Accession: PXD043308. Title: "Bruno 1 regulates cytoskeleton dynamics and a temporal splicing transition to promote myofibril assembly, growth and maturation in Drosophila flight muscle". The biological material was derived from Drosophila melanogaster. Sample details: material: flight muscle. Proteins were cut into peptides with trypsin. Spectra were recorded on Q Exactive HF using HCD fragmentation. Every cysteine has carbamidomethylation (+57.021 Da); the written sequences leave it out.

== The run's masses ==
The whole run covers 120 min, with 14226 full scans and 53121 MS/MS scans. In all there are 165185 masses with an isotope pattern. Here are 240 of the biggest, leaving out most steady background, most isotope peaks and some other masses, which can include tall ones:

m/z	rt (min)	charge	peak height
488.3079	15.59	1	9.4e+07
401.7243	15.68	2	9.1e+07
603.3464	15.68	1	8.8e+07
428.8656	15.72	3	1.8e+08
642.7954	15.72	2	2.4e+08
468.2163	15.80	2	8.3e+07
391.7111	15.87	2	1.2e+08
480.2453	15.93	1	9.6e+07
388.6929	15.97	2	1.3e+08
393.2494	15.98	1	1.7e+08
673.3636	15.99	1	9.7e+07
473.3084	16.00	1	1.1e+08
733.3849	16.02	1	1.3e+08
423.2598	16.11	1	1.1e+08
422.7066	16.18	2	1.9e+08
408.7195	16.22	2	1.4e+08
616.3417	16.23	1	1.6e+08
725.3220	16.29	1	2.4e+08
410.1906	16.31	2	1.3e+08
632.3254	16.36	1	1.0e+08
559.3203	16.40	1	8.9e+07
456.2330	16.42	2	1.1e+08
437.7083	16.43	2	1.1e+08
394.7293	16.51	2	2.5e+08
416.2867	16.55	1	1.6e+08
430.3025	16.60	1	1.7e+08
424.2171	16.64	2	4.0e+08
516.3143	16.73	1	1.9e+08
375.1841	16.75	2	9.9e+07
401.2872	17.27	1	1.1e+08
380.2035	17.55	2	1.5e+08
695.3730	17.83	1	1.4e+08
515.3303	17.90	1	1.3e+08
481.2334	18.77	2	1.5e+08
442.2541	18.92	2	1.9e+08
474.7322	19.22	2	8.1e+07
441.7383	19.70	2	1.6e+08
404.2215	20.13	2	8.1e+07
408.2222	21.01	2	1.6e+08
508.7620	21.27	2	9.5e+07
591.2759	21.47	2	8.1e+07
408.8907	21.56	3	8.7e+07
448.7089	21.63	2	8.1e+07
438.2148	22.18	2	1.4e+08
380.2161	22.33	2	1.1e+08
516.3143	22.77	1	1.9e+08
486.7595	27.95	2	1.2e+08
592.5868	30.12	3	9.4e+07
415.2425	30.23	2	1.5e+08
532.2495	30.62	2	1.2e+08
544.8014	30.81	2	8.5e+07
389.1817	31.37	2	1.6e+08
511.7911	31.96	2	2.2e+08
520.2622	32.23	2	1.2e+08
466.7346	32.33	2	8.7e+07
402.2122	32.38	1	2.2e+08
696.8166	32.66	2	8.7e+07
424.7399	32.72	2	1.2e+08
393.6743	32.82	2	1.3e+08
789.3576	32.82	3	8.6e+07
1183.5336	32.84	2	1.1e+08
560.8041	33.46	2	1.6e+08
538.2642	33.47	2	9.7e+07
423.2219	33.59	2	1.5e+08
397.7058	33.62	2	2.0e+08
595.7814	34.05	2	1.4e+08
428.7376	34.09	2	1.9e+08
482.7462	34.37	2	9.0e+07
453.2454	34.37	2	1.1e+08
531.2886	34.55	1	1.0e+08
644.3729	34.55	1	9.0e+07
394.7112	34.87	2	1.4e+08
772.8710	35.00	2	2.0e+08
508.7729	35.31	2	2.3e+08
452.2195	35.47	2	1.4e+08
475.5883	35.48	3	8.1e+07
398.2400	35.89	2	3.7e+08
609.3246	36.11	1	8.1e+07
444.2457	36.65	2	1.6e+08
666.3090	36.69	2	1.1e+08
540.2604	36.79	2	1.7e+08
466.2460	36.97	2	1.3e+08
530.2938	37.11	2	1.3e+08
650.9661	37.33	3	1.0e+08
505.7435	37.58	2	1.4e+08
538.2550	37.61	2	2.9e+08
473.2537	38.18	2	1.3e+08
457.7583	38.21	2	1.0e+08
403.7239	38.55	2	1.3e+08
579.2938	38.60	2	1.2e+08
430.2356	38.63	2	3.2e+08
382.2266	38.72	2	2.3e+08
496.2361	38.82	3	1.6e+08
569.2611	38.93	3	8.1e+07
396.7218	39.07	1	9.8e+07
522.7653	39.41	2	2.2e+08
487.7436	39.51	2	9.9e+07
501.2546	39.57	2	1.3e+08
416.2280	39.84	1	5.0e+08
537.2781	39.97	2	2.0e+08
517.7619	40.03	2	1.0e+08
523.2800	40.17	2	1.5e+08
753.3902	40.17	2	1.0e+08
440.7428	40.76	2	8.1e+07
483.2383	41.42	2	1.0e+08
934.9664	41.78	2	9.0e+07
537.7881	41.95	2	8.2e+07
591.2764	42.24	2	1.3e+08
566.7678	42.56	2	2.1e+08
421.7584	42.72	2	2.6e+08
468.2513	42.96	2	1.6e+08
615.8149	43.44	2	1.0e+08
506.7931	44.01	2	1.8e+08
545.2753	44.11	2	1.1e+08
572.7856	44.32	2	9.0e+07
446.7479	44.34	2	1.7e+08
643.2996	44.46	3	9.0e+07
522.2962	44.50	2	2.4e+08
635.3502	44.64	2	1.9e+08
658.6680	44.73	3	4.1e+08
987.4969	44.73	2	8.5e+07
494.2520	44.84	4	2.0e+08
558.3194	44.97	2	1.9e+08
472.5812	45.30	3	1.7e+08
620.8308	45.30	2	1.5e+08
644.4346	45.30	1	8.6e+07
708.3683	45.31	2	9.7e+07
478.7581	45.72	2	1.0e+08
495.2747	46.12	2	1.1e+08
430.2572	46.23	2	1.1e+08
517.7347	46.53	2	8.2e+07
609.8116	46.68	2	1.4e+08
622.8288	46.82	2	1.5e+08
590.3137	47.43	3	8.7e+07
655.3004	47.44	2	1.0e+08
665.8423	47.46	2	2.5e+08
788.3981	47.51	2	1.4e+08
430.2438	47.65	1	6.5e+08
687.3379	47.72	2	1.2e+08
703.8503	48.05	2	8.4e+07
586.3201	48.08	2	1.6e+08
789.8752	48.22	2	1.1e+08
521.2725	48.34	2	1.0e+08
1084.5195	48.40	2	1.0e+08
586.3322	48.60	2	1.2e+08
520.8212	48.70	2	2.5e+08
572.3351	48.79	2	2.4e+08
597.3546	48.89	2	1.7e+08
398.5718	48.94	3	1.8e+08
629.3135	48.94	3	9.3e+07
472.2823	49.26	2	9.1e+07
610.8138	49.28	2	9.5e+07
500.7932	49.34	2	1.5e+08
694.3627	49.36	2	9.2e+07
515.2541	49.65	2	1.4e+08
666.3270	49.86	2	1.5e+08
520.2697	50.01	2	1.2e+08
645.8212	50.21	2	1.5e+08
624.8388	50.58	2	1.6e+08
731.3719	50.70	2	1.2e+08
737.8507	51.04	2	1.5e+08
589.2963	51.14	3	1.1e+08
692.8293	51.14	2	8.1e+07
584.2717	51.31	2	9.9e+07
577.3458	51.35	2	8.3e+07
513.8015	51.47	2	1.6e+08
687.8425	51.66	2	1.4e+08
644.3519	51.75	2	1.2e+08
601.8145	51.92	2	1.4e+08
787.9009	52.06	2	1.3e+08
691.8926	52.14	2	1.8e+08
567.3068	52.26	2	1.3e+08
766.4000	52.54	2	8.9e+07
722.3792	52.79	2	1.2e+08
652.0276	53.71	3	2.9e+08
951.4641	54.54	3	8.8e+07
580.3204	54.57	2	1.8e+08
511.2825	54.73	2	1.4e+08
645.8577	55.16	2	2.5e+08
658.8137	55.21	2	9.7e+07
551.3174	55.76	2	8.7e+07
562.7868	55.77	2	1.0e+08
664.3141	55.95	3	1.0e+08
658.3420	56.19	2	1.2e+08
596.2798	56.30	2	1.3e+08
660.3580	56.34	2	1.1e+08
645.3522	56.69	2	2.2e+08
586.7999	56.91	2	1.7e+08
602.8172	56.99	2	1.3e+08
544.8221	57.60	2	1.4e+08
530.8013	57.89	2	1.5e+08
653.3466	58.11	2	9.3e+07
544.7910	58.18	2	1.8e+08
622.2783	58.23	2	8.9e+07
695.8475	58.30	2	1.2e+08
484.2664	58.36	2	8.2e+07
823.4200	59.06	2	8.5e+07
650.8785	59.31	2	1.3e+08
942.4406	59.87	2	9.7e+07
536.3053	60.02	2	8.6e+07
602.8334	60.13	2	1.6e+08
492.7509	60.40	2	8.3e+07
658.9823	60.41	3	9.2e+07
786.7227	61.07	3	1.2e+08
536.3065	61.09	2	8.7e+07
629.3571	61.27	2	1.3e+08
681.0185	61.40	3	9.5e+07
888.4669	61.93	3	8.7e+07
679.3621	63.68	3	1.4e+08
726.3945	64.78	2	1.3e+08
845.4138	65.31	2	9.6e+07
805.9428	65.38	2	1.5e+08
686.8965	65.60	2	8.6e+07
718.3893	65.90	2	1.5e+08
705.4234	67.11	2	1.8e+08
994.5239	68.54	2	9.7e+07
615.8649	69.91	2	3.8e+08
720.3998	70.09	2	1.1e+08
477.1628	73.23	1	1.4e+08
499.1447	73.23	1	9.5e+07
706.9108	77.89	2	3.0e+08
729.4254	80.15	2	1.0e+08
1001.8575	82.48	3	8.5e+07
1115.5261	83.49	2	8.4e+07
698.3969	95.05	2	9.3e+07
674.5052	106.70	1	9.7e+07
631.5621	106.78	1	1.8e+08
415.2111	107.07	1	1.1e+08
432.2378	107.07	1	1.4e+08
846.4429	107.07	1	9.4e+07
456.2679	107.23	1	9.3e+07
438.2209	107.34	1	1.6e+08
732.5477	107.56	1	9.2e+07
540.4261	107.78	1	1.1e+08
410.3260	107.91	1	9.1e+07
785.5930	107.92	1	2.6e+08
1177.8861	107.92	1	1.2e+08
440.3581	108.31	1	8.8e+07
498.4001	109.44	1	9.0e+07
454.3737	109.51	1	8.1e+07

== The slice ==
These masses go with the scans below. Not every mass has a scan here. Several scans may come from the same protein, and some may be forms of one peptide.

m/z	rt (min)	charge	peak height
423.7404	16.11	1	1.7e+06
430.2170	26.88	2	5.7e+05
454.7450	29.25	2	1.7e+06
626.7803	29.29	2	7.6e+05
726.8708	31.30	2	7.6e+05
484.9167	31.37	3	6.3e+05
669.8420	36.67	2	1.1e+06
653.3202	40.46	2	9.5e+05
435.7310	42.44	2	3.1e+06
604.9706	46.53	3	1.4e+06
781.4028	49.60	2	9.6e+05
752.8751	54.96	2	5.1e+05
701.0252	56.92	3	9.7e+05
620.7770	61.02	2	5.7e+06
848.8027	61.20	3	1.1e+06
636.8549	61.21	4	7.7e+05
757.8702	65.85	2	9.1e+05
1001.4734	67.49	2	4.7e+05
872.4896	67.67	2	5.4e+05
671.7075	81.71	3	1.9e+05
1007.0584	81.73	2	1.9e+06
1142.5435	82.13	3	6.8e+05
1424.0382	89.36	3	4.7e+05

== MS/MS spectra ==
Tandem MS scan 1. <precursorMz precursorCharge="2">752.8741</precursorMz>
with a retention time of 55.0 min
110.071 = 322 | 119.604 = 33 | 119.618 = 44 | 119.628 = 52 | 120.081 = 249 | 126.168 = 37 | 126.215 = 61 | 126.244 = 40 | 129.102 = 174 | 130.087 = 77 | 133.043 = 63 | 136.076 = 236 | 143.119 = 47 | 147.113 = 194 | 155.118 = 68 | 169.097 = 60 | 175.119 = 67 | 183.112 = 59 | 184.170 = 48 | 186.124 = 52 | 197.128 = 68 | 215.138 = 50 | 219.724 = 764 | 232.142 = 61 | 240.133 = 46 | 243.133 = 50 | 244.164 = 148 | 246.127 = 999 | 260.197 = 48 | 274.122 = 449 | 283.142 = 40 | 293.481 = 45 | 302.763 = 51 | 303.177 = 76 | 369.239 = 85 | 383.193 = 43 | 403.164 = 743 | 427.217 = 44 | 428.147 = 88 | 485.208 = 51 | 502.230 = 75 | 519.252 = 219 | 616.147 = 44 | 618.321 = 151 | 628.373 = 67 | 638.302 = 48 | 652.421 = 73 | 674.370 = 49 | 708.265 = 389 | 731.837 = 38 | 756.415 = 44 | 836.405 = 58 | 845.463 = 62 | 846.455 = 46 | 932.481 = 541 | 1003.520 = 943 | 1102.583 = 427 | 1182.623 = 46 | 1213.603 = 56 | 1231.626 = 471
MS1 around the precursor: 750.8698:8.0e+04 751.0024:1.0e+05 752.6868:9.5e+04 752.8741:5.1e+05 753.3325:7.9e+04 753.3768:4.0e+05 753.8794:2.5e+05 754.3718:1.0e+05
Annotation: y1 +R at 175.12, y2 +G at 232.14, y3 +A at 303.18, y5 +SE at 519.25, y6 +V at 618.32, y9 +SNL at 932.48, y10 +A at 1003.52, y11 +V at 1102.58, y12 +E at 1231.63, b2 +CL at 274.12, b3 +E at 403.16, b4 +V at 502.23, a1 at 133.04, a2 at 246.13, int(LE-28) at 215.14, int(LE) at 243.13
Top candidate: CLEVASNLVSEAGR
Confidence in the match: confident
Protein: Inositol-1-monophosphatase (Dmel\CG9391, Q7KTW5)

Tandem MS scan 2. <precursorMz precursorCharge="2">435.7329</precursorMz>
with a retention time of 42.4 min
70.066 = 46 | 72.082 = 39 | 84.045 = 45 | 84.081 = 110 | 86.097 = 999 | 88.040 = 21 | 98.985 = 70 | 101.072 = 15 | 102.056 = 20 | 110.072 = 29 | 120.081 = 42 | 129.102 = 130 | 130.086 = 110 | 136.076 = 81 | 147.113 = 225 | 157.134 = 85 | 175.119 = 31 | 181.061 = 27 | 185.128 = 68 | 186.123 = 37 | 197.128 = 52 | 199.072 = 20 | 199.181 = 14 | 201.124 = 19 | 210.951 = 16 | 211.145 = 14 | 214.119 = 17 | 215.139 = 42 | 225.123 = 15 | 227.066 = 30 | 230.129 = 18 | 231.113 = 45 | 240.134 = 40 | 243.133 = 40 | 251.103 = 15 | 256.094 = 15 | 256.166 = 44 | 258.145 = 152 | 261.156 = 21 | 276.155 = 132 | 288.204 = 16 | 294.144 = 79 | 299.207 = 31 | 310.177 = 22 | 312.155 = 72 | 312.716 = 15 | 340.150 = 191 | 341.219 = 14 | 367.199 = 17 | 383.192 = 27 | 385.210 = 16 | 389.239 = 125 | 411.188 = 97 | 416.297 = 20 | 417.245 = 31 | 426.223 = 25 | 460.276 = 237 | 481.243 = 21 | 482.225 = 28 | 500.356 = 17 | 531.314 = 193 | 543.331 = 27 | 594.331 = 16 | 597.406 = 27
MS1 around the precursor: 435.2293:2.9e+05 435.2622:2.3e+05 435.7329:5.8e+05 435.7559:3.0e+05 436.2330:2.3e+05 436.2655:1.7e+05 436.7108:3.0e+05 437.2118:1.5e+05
Annotation: y1 +K at 147.11, y2 +E at 276.16, y3 +I at 389.24, b2 +[Gln->pyro-Glu]-QI at 225.12, b4 +QE at 482.23, y1-18 at 129.10, y1-17 at 130.09, y2-18 at 258.15, a1 at 84.05, a2 at 197.13, int(EI-28) at 215.14, int(EI) at 243.13, K-17 immonium at 84.08, L/I immonium at 86.10, Q immonium at 101.07, E immonium at 102.06
Top candidate: [Gln->pyro-Glu]-QIQEIEK
Confidence in the match: probable
Other possibilities: [Gln->pyro-Glu]-QLQELEK [unlikely]
The sequence fits with Ile and with Leu.
Protein: Dynein heavy chain, cytoplasmic (btv, Q0E8P6)

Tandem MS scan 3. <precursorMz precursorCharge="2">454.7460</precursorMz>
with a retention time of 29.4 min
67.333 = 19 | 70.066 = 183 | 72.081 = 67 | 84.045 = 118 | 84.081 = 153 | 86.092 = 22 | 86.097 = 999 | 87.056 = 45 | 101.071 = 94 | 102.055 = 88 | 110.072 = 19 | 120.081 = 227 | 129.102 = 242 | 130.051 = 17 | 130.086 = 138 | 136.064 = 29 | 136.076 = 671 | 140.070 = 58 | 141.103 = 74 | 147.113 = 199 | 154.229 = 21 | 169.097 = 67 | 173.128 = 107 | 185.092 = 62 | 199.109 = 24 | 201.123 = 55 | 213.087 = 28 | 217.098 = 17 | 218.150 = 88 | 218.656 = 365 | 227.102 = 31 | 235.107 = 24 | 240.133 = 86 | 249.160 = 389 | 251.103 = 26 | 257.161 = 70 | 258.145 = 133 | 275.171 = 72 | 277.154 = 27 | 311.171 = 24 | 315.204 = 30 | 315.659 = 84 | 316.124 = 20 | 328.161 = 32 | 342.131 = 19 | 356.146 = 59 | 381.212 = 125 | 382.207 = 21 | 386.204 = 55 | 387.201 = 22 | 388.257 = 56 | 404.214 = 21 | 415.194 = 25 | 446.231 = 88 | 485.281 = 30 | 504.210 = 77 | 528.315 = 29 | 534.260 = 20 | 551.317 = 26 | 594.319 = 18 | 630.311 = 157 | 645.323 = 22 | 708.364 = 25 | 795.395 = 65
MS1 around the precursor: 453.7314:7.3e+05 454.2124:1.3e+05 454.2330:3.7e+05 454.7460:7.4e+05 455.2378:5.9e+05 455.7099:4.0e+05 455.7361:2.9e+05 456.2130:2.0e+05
Annotation: y1 +K at 147.11, y2 +A at 218.15, y3 +Y at 381.21, y5 +NV at 594.32, y6 +N at 708.36, y7 +S at 795.40, b2 +LS at 201.12, y1-18 at 129.10, y1-17 at 130.09, a2 at 173.13, precursor-17(2+) at 446.23, int(YA) at 235.11, int(SNN) at 316.12, int(NNV) at 328.16, int(SNNV) at 415.19, V immonium at 72.08, K-17 immonium at 84.08, L/I immonium at 86.10, N immonium at 87.06, Y immonium at 136.08
Top candidate: LSNNVYAK
Confidence in the match: confident
Protein: Mitochondrial nucleoid factor 1 (Dmel\CG46459, A0A6H2EGA2)

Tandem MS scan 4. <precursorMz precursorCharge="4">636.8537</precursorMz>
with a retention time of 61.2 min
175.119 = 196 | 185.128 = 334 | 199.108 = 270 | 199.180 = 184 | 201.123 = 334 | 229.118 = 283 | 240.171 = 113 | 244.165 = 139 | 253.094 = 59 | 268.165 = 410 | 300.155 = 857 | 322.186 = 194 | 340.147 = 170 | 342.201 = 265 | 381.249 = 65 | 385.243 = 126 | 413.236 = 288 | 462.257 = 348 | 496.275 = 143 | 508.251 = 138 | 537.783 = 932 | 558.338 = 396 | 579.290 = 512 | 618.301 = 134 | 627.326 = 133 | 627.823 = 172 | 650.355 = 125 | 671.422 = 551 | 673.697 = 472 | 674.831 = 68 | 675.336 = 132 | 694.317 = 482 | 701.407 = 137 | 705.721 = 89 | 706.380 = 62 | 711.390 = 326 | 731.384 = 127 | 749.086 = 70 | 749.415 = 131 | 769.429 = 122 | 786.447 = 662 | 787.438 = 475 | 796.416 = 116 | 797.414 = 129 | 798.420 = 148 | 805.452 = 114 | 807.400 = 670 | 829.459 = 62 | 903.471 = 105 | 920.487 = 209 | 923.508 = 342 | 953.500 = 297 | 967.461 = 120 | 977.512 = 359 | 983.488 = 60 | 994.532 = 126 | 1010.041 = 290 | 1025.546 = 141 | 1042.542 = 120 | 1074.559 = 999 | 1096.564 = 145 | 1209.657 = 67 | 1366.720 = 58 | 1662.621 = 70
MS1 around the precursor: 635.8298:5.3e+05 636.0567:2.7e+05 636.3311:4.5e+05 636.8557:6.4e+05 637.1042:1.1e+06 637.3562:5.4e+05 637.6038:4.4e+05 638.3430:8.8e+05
Annotation: y1 +R at 175.12, y5 at 558.34, y6 +I at 671.42, y7 +D at 786.45, y8 +H at 923.51, y8(2+) at 462.26, y9 +A at 994.53, y15(2+) at 796.42, y18(2+) +TGR at 953.50, y19(2+) +L at 1010.04, y19(3+) at 673.70, y20(3+) +I at 711.39, y21(3+) +L at 749.09, b2 +AL at 185.13, b3 +D at 300.16, b4 +L at 413.24, y7-17 at 769.43, y9-17 at 977.51, a4 at 385.24, int(LD-28) at 201.12, int(LD) at 229.12, int(HD) at 253.09, int(LDL) at 342.20, y21(3+) isotope at 749.42
Top candidate: ALDLILTGRPVGSQEAHDIGLVNR
Confidence in the match: confident
Protein: LP03547p (Srlp, Q9VG69)

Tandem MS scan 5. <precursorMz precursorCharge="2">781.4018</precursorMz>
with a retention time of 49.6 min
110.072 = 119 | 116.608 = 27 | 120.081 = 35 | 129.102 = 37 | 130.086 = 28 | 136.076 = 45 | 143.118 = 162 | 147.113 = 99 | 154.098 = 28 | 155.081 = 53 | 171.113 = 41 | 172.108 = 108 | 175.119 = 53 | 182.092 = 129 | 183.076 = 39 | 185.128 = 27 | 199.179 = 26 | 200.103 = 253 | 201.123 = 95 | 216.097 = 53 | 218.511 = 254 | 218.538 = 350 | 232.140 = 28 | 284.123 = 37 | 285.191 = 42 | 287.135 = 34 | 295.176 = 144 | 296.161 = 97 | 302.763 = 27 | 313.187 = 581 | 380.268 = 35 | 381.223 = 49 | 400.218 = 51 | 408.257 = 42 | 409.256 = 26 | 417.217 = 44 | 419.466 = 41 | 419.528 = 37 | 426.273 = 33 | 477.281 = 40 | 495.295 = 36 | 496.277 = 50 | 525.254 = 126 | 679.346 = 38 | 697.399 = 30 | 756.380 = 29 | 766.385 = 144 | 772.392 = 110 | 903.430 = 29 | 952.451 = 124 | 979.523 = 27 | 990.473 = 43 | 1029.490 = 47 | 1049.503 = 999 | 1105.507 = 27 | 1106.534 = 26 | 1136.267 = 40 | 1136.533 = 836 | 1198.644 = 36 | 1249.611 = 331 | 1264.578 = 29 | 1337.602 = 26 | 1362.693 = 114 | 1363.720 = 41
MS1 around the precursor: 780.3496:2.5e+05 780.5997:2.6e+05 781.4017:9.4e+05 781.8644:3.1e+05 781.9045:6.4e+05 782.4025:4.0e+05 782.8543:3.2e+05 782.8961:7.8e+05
Annotation: y1 +R at 175.12, y2 +G at 232.14, y4 +AN at 417.22, y6 +YV at 679.35, y7 +S at 766.39, y9 +GE at 952.45, y10 +P at 1049.50, y10(2+) at 525.25, y11 +S at 1136.53, y12 +I at 1249.61, y13 +L at 1362.69, b2 +QA at 200.10, b3 +L at 313.19, b4 +I at 426.27, b2-18 at 182.09, b2-17 at 183.08, b3-18 at 295.18, b3-17 at 296.16, b4-18 at 408.26, b5-18 at 495.30, b5-17 at 496.28, b10-17 at 1029.49, a2 at 172.11, a3 at 285.19, precursor-18(2+) at 772.39, int(VA-28) at 143.12, int(PG) at 155.08, int(VA) at 171.11, int(AL) at 185.13, int(IS) at 201.12, int(PGE) at 284.12, Y immonium at 136.08
Top candidate: QALISPGESYVANGR
Confidence in the match: confident
Protein: IP10807p (Dmel\CG15414, Q9VQR5)

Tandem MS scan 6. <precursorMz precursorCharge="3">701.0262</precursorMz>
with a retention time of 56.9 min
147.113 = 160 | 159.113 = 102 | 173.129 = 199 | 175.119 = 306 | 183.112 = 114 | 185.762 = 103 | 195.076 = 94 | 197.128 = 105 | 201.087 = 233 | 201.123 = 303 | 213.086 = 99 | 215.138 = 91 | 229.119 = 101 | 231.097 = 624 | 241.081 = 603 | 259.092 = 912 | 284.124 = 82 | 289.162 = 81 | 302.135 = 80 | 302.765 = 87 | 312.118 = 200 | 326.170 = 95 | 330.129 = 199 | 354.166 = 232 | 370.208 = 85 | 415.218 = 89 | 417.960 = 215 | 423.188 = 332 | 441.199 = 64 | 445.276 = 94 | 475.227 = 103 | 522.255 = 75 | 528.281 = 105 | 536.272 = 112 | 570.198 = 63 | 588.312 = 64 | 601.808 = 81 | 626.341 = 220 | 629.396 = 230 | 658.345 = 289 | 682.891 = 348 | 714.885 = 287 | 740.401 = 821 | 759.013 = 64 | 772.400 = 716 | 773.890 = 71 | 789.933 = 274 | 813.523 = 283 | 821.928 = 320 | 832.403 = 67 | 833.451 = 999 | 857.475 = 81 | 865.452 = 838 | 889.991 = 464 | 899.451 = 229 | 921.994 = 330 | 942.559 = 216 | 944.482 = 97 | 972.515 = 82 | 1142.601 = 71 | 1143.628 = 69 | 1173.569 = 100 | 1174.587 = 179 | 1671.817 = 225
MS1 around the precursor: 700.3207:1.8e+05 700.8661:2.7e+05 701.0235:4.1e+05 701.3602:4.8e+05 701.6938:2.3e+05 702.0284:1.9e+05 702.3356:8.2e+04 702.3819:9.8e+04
Annotation: y1 +R at 175.12, y9 at 899.45, y10(2+) +R at 528.28, y12(2+) +LM[Oxidation] at 658.35, y13(2+) +I at 714.89, y14(2+) +D at 772.40, y15(2+) +V at 821.93, y16(2+) +S at 865.45, y17(2+) +I at 921.99, b2 +EE at 259.09, b10(2+) at 601.81, b15 at 1671.82, y12-64(2+) at 626.34, y14-64(2+) at 740.40, y15-64(2+) at 789.93, y16-64(2+) at 833.45, y17-64(2+) at 889.99, b2-18 at 241.08, b3-18 at 354.17, b4-18 at 441.20, a2 at 231.10, int(IS-28) at 173.13, int(IS-18) at 183.11, int(IS) at 201.12, int(DI) at 229.12, int(PEG) at 284.12, int(SVD) at 302.14, int(ISVD) at 415.22
Top candidate: EEISVDILM[Oxidation]RPEGSVGPTR
Confidence in the match: confident
Protein: LP03547p (Srlp, Q9VG69)

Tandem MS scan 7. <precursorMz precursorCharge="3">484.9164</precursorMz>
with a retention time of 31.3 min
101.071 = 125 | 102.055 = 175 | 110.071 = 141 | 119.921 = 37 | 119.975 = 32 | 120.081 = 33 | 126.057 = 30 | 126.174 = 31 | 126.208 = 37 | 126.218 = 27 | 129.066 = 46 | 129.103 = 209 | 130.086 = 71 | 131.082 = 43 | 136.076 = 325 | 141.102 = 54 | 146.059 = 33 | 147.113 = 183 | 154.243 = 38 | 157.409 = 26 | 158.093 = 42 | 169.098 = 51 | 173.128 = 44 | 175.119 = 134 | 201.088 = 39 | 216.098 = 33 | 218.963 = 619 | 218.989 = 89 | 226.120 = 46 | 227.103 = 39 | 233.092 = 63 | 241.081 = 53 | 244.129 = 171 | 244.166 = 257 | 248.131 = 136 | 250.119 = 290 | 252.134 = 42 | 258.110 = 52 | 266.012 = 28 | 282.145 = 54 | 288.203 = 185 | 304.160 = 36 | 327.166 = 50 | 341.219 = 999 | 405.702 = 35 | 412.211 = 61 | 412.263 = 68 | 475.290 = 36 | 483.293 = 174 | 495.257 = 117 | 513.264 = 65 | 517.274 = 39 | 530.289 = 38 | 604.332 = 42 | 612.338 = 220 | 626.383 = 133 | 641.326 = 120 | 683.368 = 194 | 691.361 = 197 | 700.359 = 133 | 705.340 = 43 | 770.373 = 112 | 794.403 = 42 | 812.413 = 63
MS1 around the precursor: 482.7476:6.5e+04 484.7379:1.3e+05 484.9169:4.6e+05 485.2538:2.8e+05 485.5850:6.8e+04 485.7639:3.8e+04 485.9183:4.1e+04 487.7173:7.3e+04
Annotation: y1 +K at 147.11, y2 +P at 244.17, y3 +P at 341.22, y4 +A at 412.26, y5 +A at 483.29, y6 +E at 612.34, y7 +A at 683.37, y8 +E at 812.41, b2 +KD at 244.13, b5 +PAT at 513.26, b6 +Q at 641.33, b7 +E at 770.37, y1-18 at 129.10, y1-17 at 130.09, y8-18 at 794.40, b2-18 at 226.12, b2-17 at 227.10, b5-18 at 495.26, b5-18(2+) at 248.13, int(PA-28) at 141.10, int(PA) at 169.10, int(EA) at 201.09, int(QE) at 258.11, Q immonium at 101.07, E immonium at 102.06
Top candidate: KDPATQEAEAAPPK
Confidence in the match: confident
Protein: LP03547p (Srlp, Q9VG69)

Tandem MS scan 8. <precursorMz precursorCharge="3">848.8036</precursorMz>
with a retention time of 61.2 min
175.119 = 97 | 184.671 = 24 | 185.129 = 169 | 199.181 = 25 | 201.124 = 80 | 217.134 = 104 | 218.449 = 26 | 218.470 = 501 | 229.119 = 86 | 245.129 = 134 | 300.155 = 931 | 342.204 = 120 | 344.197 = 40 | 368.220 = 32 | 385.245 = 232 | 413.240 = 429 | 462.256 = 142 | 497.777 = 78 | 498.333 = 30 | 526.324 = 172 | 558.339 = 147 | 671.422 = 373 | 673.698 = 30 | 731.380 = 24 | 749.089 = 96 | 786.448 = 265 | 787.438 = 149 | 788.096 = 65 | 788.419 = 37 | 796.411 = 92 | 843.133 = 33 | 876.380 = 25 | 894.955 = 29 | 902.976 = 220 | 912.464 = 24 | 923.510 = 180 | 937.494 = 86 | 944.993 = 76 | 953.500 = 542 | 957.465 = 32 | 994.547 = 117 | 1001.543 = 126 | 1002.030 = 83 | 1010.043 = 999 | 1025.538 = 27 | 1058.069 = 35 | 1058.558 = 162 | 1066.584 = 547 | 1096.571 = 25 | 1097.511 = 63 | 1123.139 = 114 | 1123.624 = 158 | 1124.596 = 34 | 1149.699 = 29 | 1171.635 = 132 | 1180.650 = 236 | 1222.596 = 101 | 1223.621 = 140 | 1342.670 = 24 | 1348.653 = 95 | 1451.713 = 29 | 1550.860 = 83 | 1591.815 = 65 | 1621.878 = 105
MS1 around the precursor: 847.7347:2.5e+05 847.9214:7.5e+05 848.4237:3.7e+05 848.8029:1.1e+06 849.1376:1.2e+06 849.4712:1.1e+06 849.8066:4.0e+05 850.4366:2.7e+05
Same neutral mass as scan 4, in a different charge state and at about the same time. Recurring here: scan 4's y7, y8, y8(2+), y9, y15(2+), y18(2+), y19(2+) and y21(3+).
Annotation: y1 +R at 175.12, y5 at 558.34, y6 +I at 671.42, y7 +D at 786.45, y8 +H at 923.51, y8(2+) at 462.26, y9 +A at 994.55, y9(2+) at 497.78, y15 at 1591.82, y15(2+) at 796.41, y17(2+) +GR at 902.98, y18(2+) +T at 953.50, y19(2+) +L at 1010.04, y20(2+) +I at 1066.58, y21(2+) +L at 1123.14, y21(3+) at 749.09, y22(2+) +D at 1180.65, b2 +AL at 185.13, b3 +D at 300.16, b4 +L at 413.24, b5 +I at 526.32, b11 at 1149.70, b15 at 1550.86, b16 +A at 1621.88, b18(2+) +HD at 937.49, y18-17(2+) at 944.99, y20-17(2+) at 1058.07, y22-18(2+) at 1171.64, a4 at 385.25, a5 at 498.33, precursor-17(3+) at 843.13, int(LD-28) at 201.12, int(LD) at 229.12, int(LDL) at 342.20
Top candidate: ALDLILTGRPVGSQEAHDIGLVNR
Confidence in the match: confident
Protein: LP03547p (Srlp, Q9VG69)

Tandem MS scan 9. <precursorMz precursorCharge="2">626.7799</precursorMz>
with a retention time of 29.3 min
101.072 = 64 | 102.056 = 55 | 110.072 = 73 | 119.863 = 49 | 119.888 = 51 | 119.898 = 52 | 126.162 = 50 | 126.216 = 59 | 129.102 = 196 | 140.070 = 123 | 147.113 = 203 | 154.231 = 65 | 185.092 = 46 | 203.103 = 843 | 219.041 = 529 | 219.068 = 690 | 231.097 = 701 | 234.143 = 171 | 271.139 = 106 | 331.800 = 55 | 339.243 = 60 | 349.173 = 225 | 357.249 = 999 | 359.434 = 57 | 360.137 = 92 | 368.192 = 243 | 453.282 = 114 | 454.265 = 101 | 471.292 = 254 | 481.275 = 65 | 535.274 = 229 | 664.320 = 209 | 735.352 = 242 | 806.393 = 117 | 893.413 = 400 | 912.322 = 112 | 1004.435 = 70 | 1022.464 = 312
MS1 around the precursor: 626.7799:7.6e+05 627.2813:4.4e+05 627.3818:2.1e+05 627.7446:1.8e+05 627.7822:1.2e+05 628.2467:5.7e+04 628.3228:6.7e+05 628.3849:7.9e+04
Annotation: y1 +K at 147.11, y2 +S at 234.14, y3 +D at 349.17, y5 +SV at 535.27, y6 +E at 664.32, y7 +A at 735.35, y8 +A at 806.39, y9 +S at 893.41, y10 +E at 1022.46, b2 +TE at 231.10, b3 +E at 360.14, y1-18 at 129.10, a2 at 203.10, E immonium at 102.06
Top candidate: TEESAAESVDSK
Confidence in the match: confident
Protein: LP03547p (Srlp, Q9VG69)

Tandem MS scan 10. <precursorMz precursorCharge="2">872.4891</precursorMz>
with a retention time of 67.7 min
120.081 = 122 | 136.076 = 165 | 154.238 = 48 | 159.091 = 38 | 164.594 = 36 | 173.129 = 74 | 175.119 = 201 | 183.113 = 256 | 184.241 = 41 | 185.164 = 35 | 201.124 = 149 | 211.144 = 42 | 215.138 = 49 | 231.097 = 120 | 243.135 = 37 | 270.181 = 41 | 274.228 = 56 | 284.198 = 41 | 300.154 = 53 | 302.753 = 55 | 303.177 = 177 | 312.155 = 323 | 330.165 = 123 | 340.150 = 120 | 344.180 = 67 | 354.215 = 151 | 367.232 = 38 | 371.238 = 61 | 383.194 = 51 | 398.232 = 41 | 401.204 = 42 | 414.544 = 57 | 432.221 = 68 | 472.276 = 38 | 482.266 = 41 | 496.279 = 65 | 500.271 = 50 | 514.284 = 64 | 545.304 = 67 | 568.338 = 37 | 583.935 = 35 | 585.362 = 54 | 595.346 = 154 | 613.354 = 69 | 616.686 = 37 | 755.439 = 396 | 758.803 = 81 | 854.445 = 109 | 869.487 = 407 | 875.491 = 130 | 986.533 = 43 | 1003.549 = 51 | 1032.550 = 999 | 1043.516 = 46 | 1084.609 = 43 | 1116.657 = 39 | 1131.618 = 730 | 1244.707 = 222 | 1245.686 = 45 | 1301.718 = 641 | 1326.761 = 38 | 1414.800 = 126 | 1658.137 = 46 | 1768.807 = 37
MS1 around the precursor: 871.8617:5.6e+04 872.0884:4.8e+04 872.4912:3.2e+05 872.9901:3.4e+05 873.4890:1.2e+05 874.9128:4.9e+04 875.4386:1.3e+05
Annotation: y1 +R at 175.12, y2 +Q at 303.18, y3 +E at 432.22, y4 +L at 545.30, y6 +PI at 755.44, y7 +N at 869.49, y8 +Y at 1032.55, y9 +V at 1131.62, y10 +L at 1244.71, y11 +G at 1301.72, y12 +L at 1414.80, b2 +VT at 201.12, b3 +E at 330.17, b5 +LG at 500.27, b6 +L at 613.35, b8 +VY at 875.49, b2-18 at 183.11, b3-18 at 312.16, b5-18 at 482.27, b6-18 at 595.35, a2 at 173.13, a5 at 472.28, a6 at 585.36, int(PI) at 211.14, int(EL-28) at 215.14, int(TE) at 231.10, int(EL) at 243.14, int(GLV) at 270.18, int(LGL) at 284.20, int(ELG) at 300.15, int(TEL) at 344.18, int(TELG) at 401.20, Y immonium at 136.08
Top candidate: VTELGLVYNPILEQR
Confidence in the match: confident
Protein: Inositol-1-monophosphatase (Dmel\CG9391, Q7KTW5)

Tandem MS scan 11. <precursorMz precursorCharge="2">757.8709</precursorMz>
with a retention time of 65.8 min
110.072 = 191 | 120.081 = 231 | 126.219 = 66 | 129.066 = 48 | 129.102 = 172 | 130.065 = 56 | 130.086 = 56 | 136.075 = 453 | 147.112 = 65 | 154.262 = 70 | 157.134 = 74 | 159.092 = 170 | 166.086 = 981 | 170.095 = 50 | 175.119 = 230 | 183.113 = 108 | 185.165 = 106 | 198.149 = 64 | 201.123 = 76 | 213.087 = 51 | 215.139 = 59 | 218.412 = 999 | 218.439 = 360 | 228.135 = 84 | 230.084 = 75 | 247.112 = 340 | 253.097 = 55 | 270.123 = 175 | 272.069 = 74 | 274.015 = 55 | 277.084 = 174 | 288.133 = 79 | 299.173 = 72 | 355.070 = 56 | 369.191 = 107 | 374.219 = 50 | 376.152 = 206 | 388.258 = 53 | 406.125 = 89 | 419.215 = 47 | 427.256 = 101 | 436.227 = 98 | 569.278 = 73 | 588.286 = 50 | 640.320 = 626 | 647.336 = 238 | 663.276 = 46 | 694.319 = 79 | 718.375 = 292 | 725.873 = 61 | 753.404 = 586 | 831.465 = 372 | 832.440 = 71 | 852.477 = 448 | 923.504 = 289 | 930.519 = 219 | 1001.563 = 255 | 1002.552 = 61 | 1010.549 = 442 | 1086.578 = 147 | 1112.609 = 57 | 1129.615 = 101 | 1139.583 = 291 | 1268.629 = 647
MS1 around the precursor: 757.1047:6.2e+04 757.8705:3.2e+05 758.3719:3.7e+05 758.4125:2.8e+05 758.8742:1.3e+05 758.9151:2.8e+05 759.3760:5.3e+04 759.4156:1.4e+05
Annotation: y1 +R at 175.12, y3 +FN at 436.23, y5 +GF at 640.32, y6 +L at 753.40, y7 +V at 852.48, y8 +A at 923.50, y9 +S at 1010.55, y10 +E at 1139.58, y11 +E at 1268.63, b2 +VM[Oxidation] at 247.11, b3 +E at 376.15, b6 +ESA at 663.28, b2-64 at 183.11, precursor-64(2+) at 725.87, int(M[Oxidation]EE) at 406.13, F immonium at 120.08
Top candidate: VM[Oxidation]EESAVLGFFNR
Confidence in the match: confident
Protein: LP03547p (Srlp, Q9VG69)

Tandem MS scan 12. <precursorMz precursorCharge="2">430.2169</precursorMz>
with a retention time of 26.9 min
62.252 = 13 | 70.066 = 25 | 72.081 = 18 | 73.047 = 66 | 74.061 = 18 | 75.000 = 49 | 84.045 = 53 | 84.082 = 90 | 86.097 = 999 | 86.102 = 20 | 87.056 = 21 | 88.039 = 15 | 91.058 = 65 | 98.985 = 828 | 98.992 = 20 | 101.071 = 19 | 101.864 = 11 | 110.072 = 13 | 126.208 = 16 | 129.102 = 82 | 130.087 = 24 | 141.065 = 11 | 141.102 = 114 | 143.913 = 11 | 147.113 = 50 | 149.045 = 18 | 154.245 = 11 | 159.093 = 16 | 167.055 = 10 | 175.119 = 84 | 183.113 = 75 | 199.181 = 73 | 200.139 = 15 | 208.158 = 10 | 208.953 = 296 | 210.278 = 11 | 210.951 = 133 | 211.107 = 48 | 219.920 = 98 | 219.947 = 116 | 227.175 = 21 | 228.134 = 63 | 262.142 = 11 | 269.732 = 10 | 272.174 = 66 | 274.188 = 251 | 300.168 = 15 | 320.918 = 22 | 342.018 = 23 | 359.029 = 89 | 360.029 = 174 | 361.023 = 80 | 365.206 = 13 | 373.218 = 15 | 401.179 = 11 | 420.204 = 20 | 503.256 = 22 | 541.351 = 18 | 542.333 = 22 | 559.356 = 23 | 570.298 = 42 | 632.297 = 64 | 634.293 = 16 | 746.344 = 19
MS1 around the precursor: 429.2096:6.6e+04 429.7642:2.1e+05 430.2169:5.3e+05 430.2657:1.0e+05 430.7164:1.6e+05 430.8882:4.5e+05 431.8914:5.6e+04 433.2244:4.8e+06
Annotation: y1 +R at 175.12, y2 +V at 274.19, y4 +ND at 503.26, y5 +E at 632.30, y6 +N at 746.34, b2 +LN at 228.13, b2-17 at 211.11, a2 at 200.14, V immonium at 72.08, E-18 immonium at 84.05, L/I immonium at 86.10, N immonium at 87.06, D immonium at 88.04
Top candidate: LNENDVR
Confidence in the match: confident
Protein: AT31783p (aret-RB, C8VV87)

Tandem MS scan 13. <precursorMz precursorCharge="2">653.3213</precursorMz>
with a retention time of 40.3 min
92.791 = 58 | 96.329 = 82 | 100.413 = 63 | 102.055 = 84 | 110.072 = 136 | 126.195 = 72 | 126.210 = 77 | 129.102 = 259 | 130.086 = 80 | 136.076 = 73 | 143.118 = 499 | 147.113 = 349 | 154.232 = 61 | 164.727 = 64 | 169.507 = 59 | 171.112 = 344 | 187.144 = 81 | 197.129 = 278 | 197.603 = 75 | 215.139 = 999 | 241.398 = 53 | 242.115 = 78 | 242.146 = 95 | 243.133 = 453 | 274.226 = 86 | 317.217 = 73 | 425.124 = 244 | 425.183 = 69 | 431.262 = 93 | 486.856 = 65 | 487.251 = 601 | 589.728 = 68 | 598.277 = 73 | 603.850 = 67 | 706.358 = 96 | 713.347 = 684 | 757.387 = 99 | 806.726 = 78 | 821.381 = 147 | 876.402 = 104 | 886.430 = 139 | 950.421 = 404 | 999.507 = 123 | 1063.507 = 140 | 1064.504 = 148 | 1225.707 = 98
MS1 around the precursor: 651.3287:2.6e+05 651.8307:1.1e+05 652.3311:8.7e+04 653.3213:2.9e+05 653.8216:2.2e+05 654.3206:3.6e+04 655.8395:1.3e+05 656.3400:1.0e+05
Annotation: y1 +K at 147.11, y3 +GI at 317.22, y4 +N at 431.26, y6 +M[Oxidation]Q at 706.36, y7 +D at 821.38, y8 +E at 950.42, y9 +I at 1063.51, b2 +EI at 243.13, y1-18 at 129.10, y1-17 at 130.09, y7-64 at 757.39, y8-64 at 886.43, y9-64 at 999.51, a1 at 102.06, a2 at 215.14, y9 isotope at 1064.50
Top candidate: EIIEDM[Oxidation]QNGIK
Confidence in the match: confident
Protein: LP03547p (Srlp, Q9VG69)

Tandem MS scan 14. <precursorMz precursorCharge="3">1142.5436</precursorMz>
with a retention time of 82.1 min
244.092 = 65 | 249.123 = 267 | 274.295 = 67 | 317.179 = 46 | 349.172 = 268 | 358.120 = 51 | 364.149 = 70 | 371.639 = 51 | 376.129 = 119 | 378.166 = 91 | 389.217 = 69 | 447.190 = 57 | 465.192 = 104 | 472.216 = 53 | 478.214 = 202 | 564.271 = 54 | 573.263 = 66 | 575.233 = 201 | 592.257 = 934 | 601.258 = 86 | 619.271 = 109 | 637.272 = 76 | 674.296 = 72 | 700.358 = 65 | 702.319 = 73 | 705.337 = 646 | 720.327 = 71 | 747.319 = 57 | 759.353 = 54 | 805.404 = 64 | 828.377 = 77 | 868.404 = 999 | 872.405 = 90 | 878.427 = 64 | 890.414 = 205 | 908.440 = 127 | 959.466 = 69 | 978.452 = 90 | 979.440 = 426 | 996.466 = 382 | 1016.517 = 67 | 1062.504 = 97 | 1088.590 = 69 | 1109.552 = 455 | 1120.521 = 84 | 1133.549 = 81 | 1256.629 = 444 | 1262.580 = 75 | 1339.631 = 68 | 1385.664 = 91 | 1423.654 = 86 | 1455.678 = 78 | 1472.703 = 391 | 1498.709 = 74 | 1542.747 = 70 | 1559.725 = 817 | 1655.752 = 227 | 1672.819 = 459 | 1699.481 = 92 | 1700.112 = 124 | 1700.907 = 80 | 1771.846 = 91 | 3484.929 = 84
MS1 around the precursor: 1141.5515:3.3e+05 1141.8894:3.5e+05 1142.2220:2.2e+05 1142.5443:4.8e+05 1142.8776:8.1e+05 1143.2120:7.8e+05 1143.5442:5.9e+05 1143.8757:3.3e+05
Annotation: y3 +DSK at 349.17, y4 +E at 478.21, y5 +N at 592.26, y6 +L at 705.34, y7 +Y at 868.40, y8 +Q at 996.47, y9 +L at 1109.55, y10 +F at 1256.63, y11 +E at 1385.66, y12 +S at 1472.70, y13 +S at 1559.73, y14 +L at 1672.82, y15 +V at 1771.85, b2 +TF at 249.12, b3 +E at 378.17, b4 +S at 465.19, b6 +TA at 637.27, b9 +TGL at 908.44, y5-17 at 575.23, y8-18 at 978.45, y8-17 at 979.44, y12-17 at 1455.68, y14-17 at 1655.75, b4-18 at 447.19, b6-18 at 619.27, b7-18 at 720.33, b9-18 at 890.41, b11-18 at 1062.50, b12-18 at 1133.55, b13-17 at 1262.58, int(NE) at 244.09, int(QCS-18) at 358.12, int(FES) at 364.15, int(QCS) at 376.13, int(FLQ) at 389.22
Top candidate: TFESTATGLTAAQCSQVLSSEFLQYLNEDSK
Confidence in the match: confident
Protein: Mitochondrial nucleoid factor 1 (Dmel\CG46459, A0A6H2EGA2)

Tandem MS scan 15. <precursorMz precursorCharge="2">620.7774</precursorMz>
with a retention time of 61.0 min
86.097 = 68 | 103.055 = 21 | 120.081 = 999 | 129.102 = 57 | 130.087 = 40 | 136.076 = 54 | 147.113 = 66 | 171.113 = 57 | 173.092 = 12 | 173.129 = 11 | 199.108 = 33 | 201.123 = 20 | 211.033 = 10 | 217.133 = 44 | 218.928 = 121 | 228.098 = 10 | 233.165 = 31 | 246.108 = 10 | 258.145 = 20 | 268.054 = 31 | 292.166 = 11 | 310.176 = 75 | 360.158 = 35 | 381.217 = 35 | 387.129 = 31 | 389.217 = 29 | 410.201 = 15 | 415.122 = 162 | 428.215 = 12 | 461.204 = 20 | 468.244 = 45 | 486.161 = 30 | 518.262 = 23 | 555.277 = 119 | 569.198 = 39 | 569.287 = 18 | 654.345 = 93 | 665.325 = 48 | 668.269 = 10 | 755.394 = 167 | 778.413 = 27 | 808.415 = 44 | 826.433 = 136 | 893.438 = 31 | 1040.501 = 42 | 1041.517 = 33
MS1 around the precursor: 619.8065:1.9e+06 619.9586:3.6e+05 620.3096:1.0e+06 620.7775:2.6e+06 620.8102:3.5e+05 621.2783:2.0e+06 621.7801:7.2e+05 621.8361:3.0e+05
Annotation: y1 +K at 147.11, y2 +Y at 310.18, y6 at 778.41, y7 +D at 893.44, y1-18 at 129.10, y1-17 at 130.09, y2-18 at 292.17, Y immonium at 136.08
Top candidate: MSEDKPQDYK
Confidence in the match: likely
Protein: Armadillo segment polarity protein (arm, P18824), if the peptide is right
Probable co-eluting peptide: TPFDLFENQK, 2+, precursor 619.81. Ions: b2 at 199.11, y3 at 389.22, b4 at 461.20, y5 at 665.33, y8 at 1040.50

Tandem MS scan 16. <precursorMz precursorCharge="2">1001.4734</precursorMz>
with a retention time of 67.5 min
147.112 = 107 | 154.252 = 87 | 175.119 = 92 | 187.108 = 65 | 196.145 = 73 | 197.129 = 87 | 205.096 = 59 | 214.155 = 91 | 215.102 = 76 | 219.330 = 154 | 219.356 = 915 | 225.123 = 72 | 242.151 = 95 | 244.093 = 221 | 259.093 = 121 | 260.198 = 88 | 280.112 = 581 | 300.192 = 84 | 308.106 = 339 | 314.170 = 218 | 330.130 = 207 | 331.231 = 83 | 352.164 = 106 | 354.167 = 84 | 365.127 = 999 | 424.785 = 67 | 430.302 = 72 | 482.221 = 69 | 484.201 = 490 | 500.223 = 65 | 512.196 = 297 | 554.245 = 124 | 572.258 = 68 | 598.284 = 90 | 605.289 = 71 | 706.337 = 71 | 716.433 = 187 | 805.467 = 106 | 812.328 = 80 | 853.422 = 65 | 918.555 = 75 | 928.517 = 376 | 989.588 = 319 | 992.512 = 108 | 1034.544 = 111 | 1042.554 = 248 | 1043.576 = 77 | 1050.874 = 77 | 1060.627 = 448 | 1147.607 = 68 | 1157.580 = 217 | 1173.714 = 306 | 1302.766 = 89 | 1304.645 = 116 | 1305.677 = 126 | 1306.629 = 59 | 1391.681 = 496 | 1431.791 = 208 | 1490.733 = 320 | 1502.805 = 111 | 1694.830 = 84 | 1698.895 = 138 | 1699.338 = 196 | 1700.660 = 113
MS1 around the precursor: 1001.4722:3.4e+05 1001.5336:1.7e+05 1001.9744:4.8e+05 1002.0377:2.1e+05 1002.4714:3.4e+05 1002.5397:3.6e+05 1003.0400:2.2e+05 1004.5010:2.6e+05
Annotation: y1 +K at 147.11, y2 +I at 260.20, y3 +A at 331.23, y4 +V at 430.30, y7 +SAQ at 716.43, y9 +PD at 928.52, y10 +N at 1042.55, y11 +D at 1157.58, y12 +F at 1304.65, y13 +S at 1391.68, y14 +V at 1490.73, y16 +GF at 1694.83, b2 +CF at 308.11, b3 +G at 365.13, b4 +F at 512.20, a2 at 280.11, a4 at 484.20, int(VS) at 187.11, int(FG) at 205.10, int(FGF) at 352.16, int(PDSAQV) at 598.28
Top candidate: CFGFVSFDNPDSAQVAIK
Confidence in the match: confident
Protein: AT31783p (aret-RB, C8VV87)

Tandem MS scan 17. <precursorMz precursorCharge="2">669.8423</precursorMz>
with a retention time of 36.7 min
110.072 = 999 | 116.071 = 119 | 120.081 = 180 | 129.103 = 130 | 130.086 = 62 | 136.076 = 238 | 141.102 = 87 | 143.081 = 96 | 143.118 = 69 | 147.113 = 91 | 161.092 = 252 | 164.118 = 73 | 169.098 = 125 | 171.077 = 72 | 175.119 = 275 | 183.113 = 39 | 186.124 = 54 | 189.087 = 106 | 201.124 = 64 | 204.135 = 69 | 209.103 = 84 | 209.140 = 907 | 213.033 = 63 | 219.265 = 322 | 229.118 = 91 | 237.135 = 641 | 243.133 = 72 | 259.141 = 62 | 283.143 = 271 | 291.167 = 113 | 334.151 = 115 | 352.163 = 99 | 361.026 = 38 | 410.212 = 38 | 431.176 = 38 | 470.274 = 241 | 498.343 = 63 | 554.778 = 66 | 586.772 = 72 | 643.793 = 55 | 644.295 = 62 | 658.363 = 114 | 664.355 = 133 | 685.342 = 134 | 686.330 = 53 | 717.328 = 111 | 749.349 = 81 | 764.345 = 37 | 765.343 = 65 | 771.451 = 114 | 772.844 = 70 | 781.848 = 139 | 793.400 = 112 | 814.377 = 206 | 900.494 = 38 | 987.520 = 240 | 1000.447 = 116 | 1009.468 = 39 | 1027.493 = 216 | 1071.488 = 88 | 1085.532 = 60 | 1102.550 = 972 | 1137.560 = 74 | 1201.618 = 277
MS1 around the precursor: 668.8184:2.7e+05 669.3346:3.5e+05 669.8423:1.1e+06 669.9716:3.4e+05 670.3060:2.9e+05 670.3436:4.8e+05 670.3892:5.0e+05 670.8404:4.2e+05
Annotation: y1 +R at 175.12, y6 at 658.36, y7 +L at 771.45, y8 +E at 900.49, y9 +S at 987.52, y10 +D at 1102.55, y11 +V at 1201.62, b2 +HV at 237.14, b3 +D at 352.16, y10-17 at 1085.53, b3-18 at 334.15, a2 at 209.14, int(EL) at 243.13, H immonium at 110.07
Top candidate: HVDSELAQNAVR
Confidence in the match: confident
Protein: Armadillo segment polarity protein (arm, P18824)
Probable co-eluting peptide: IDSDLEGHPTPR, 2+, precursor 668.83. Ions: b2 at 229.12, b4 at 431.18, y4 at 470.27, y6 at 664.36, y7 at 793.40

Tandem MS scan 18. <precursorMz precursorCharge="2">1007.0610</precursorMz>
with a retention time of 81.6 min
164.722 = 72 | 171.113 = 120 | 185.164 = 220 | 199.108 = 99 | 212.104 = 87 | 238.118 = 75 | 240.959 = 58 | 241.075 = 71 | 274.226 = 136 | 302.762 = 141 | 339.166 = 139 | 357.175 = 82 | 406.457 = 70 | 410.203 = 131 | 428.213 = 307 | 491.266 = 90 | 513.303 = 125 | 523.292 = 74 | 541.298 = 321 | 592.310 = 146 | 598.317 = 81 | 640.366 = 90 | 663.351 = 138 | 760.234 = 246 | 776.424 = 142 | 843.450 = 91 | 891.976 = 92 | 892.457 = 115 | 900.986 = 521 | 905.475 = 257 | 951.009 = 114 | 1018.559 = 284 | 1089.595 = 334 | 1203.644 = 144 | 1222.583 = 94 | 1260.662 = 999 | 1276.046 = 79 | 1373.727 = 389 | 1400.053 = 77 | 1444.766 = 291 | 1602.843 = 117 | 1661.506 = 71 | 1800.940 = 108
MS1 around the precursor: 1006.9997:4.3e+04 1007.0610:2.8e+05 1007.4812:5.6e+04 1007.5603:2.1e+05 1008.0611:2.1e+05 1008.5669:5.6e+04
Annotation: y4 at 491.27, y5 +T at 592.31, y6 +A at 663.35, y7 +L at 776.42, y8 +E at 905.48, y9 +L at 1018.56, y10 +A at 1089.60, y11 +N at 1203.64, y12 +G at 1260.66, y13 +L at 1373.73, y14 +A at 1444.77, y16 +GT at 1602.84, y18 +PT at 1800.94, y18(2+) at 900.99, b7 at 640.37, y17-18(2+) at 843.45, y18-18(2+) at 891.98, y18-17(2+) at 892.46, a2 at 185.16, int(LG) at 171.11, int(PT) at 199.11, int(PTGT) at 357.18, int(NALE) at 428.21, int(PTGTAL) at 541.30
Top candidate: IVPTGTALGNALELATCLAK
Confidence in the match: confident
Protein: LP03547p (Srlp, Q9VG69)

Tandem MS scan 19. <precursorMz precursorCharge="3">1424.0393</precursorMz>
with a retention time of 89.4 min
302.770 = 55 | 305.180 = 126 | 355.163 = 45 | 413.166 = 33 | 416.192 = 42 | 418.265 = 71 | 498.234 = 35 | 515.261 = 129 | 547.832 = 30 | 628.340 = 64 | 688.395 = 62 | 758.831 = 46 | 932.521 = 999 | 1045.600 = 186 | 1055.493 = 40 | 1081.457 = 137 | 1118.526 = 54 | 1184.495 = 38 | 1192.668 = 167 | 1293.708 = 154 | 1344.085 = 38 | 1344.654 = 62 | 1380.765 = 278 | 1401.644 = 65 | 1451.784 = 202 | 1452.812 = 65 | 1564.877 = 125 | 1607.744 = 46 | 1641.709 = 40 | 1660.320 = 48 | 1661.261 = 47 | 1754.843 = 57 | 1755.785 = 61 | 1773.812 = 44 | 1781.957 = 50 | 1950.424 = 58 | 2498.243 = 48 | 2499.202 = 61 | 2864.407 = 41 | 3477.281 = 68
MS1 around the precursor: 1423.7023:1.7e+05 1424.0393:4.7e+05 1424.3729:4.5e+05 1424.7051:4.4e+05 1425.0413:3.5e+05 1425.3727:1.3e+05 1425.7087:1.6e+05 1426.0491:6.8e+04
Annotation: y3 +SAK at 305.18, y4 +I at 418.27, y7 +GNV at 688.40, y9 +PF at 932.52, y10 +L at 1045.60, y11 +F at 1192.67, y12 +T at 1293.71, y13 +S at 1380.77, y14 +A at 1451.78, y15 +L at 1564.88, y23 at 2498.24, b10-17 at 1081.46, b14-17 at 1641.71, b15-17 at 1754.84, b23-18(2+) at 1344.09, int(PQE) at 355.16, int(EGPE) at 413.17, int(PFGN) at 416.19, int(PFGNV) at 515.26, int(PFGNVI) at 628.34
Top candidate: QIEGPEGCNLFIYHLPQEFTDTDLASTFLPFGNVISAK selected as M+1
Confidence in the match: likely
Other possibilities: QIEGPEGCN[Deamidated]LFIYHLPQEFTDTDLASTFLPFGNVISAK [unlikely]
Deamidation and a 13C precursor both add about 1 Da.
Protein: AT31783p (aret-RB, C8VV87)

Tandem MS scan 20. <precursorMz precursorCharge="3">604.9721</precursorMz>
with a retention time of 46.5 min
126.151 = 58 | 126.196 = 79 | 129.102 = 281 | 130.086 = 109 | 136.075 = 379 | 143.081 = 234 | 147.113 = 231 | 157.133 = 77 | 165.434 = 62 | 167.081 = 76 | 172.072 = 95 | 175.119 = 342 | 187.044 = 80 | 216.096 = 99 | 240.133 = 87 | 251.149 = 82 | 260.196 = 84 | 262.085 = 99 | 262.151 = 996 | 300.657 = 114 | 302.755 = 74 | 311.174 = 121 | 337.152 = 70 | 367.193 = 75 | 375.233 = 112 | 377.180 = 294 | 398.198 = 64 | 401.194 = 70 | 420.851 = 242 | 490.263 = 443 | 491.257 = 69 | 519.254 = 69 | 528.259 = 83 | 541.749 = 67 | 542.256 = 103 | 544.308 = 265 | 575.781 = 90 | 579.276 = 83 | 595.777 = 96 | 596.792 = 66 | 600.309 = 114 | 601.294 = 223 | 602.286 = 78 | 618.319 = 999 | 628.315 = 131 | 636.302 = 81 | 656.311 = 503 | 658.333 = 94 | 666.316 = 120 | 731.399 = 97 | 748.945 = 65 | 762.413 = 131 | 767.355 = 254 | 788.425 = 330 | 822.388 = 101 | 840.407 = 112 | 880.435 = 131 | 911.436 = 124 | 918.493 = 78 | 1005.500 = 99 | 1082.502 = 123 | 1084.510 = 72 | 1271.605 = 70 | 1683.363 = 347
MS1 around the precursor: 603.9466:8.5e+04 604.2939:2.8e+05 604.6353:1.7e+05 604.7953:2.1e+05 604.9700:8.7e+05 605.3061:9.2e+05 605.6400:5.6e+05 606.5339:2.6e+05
Annotation: y1 +R at 175.12, y2 +S at 262.15, y3 +D at 377.18, y4 +L at 490.26, y5 +Q at 618.32, y6 +I at 731.40, y7 +G at 788.43, b5 at 528.26, b7 +GA at 656.31, b9 +PS at 840.41, b10 +A at 911.44, b12 +NG at 1082.50, b12(2+) at 541.75, y5-18 at 600.31, y5-17 at 601.29, y5-18(2+) at 300.66, b9-18 at 822.39, int(NG) at 172.07, Y immonium at 136.08
Top candidate: YGAHVGAPSANGIQLDSR
Confidence in the match: confident
Protein: IP10807p (Dmel\CG15414, Q9VQR5)

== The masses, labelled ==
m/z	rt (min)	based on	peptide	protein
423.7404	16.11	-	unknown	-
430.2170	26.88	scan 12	LNENDVR	aret-RB
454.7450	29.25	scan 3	LSNNVYAK	Mitochondrial nucleoid factor 1 (A0A6H2EGA2)
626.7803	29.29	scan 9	TEESAAESVDSK	Srlp
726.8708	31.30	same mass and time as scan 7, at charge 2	KDPATQEAEAAPPK	Srlp
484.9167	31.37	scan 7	KDPATQEAEAAPPK	Srlp
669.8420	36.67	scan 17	HVDSELAQNAVR	arm
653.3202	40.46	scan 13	EIIEDM[Oxidation]QNGIK	Srlp
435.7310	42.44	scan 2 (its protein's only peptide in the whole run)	[Gln->pyro-Glu]-QIQEIEK	btv (rests on one peptide)
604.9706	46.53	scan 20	YGAHVGAPSANGIQLDSR	IP10807p (Q9VQR5)
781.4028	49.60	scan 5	QALISPGESYVANGR	IP10807p (Q9VQR5)
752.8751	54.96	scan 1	CLEVASNLVSEAGR	Inositol-1-monophosphatase (Q7KTW5)
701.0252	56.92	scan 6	EEISVDILM[Oxidation]RPEGSVGPTR	Srlp
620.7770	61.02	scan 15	MSEDKPQDYK (uncertain)	arm, if the peptide is right
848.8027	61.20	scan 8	ALDLILTGRPVGSQEAHDIGLVNR	Srlp
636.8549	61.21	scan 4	ALDLILTGRPVGSQEAHDIGLVNR	Srlp
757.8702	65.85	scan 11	VM[Oxidation]EESAVLGFFNR	Srlp
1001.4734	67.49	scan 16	CFGFVSFDNPDSAQVAIK	aret-RB
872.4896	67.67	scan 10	VTELGLVYNPILEQR	Inositol-1-monophosphatase (Q7KTW5)
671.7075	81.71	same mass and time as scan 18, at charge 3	IVPTGTALGNALELATCLAK	Srlp
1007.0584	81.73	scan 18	IVPTGTALGNALELATCLAK	Srlp
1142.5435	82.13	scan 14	TFESTATGLTAAQCSQVLSSEFLQYLNEDSK	Mitochondrial nucleoid factor 1 (A0A6H2EGA2)
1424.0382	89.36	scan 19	QIEGPEGCNLFIYHLPQEFTDTDLASTFLPFGNVISAK selected as M+1 (uncertain)	aret-RB

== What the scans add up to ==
- Scans 1 and 10: 2 peptides of Inositol-1-monophosphatase (Dmel\CG9391, Q7KTW5). These scans cover residues 10-23 and 119-133 of its 278 residues.
- Scans 3 and 14: 2 peptides of Mitochondrial nucleoid factor 1 (Dmel\CG46459, A0A6H2EGA2). These scans cover residues 59-66 and 71-101 of its 104 residues.
- Scans 4, 6, 7, 8, 9, 11, 13 and 18: 7 peptides of LP03547p (Srlp, Q9VG69). These scans cover residues 34-47, 119-137, 167-179, 202-245, 282-292 and 358-369 of its 378 residues.
- Scans 5 and 20: 2 peptides of IP10807p (Dmel\CG15414, Q9VQR5). These scans cover residues 163-177 and 209-226 of its 320 residues.
- Scans 12, 16 and 19: 3 peptides of AT31783p (aret-RB, C8VV87). These scans cover residues 455-461, 719-756 and 768-785 of its 810 residues.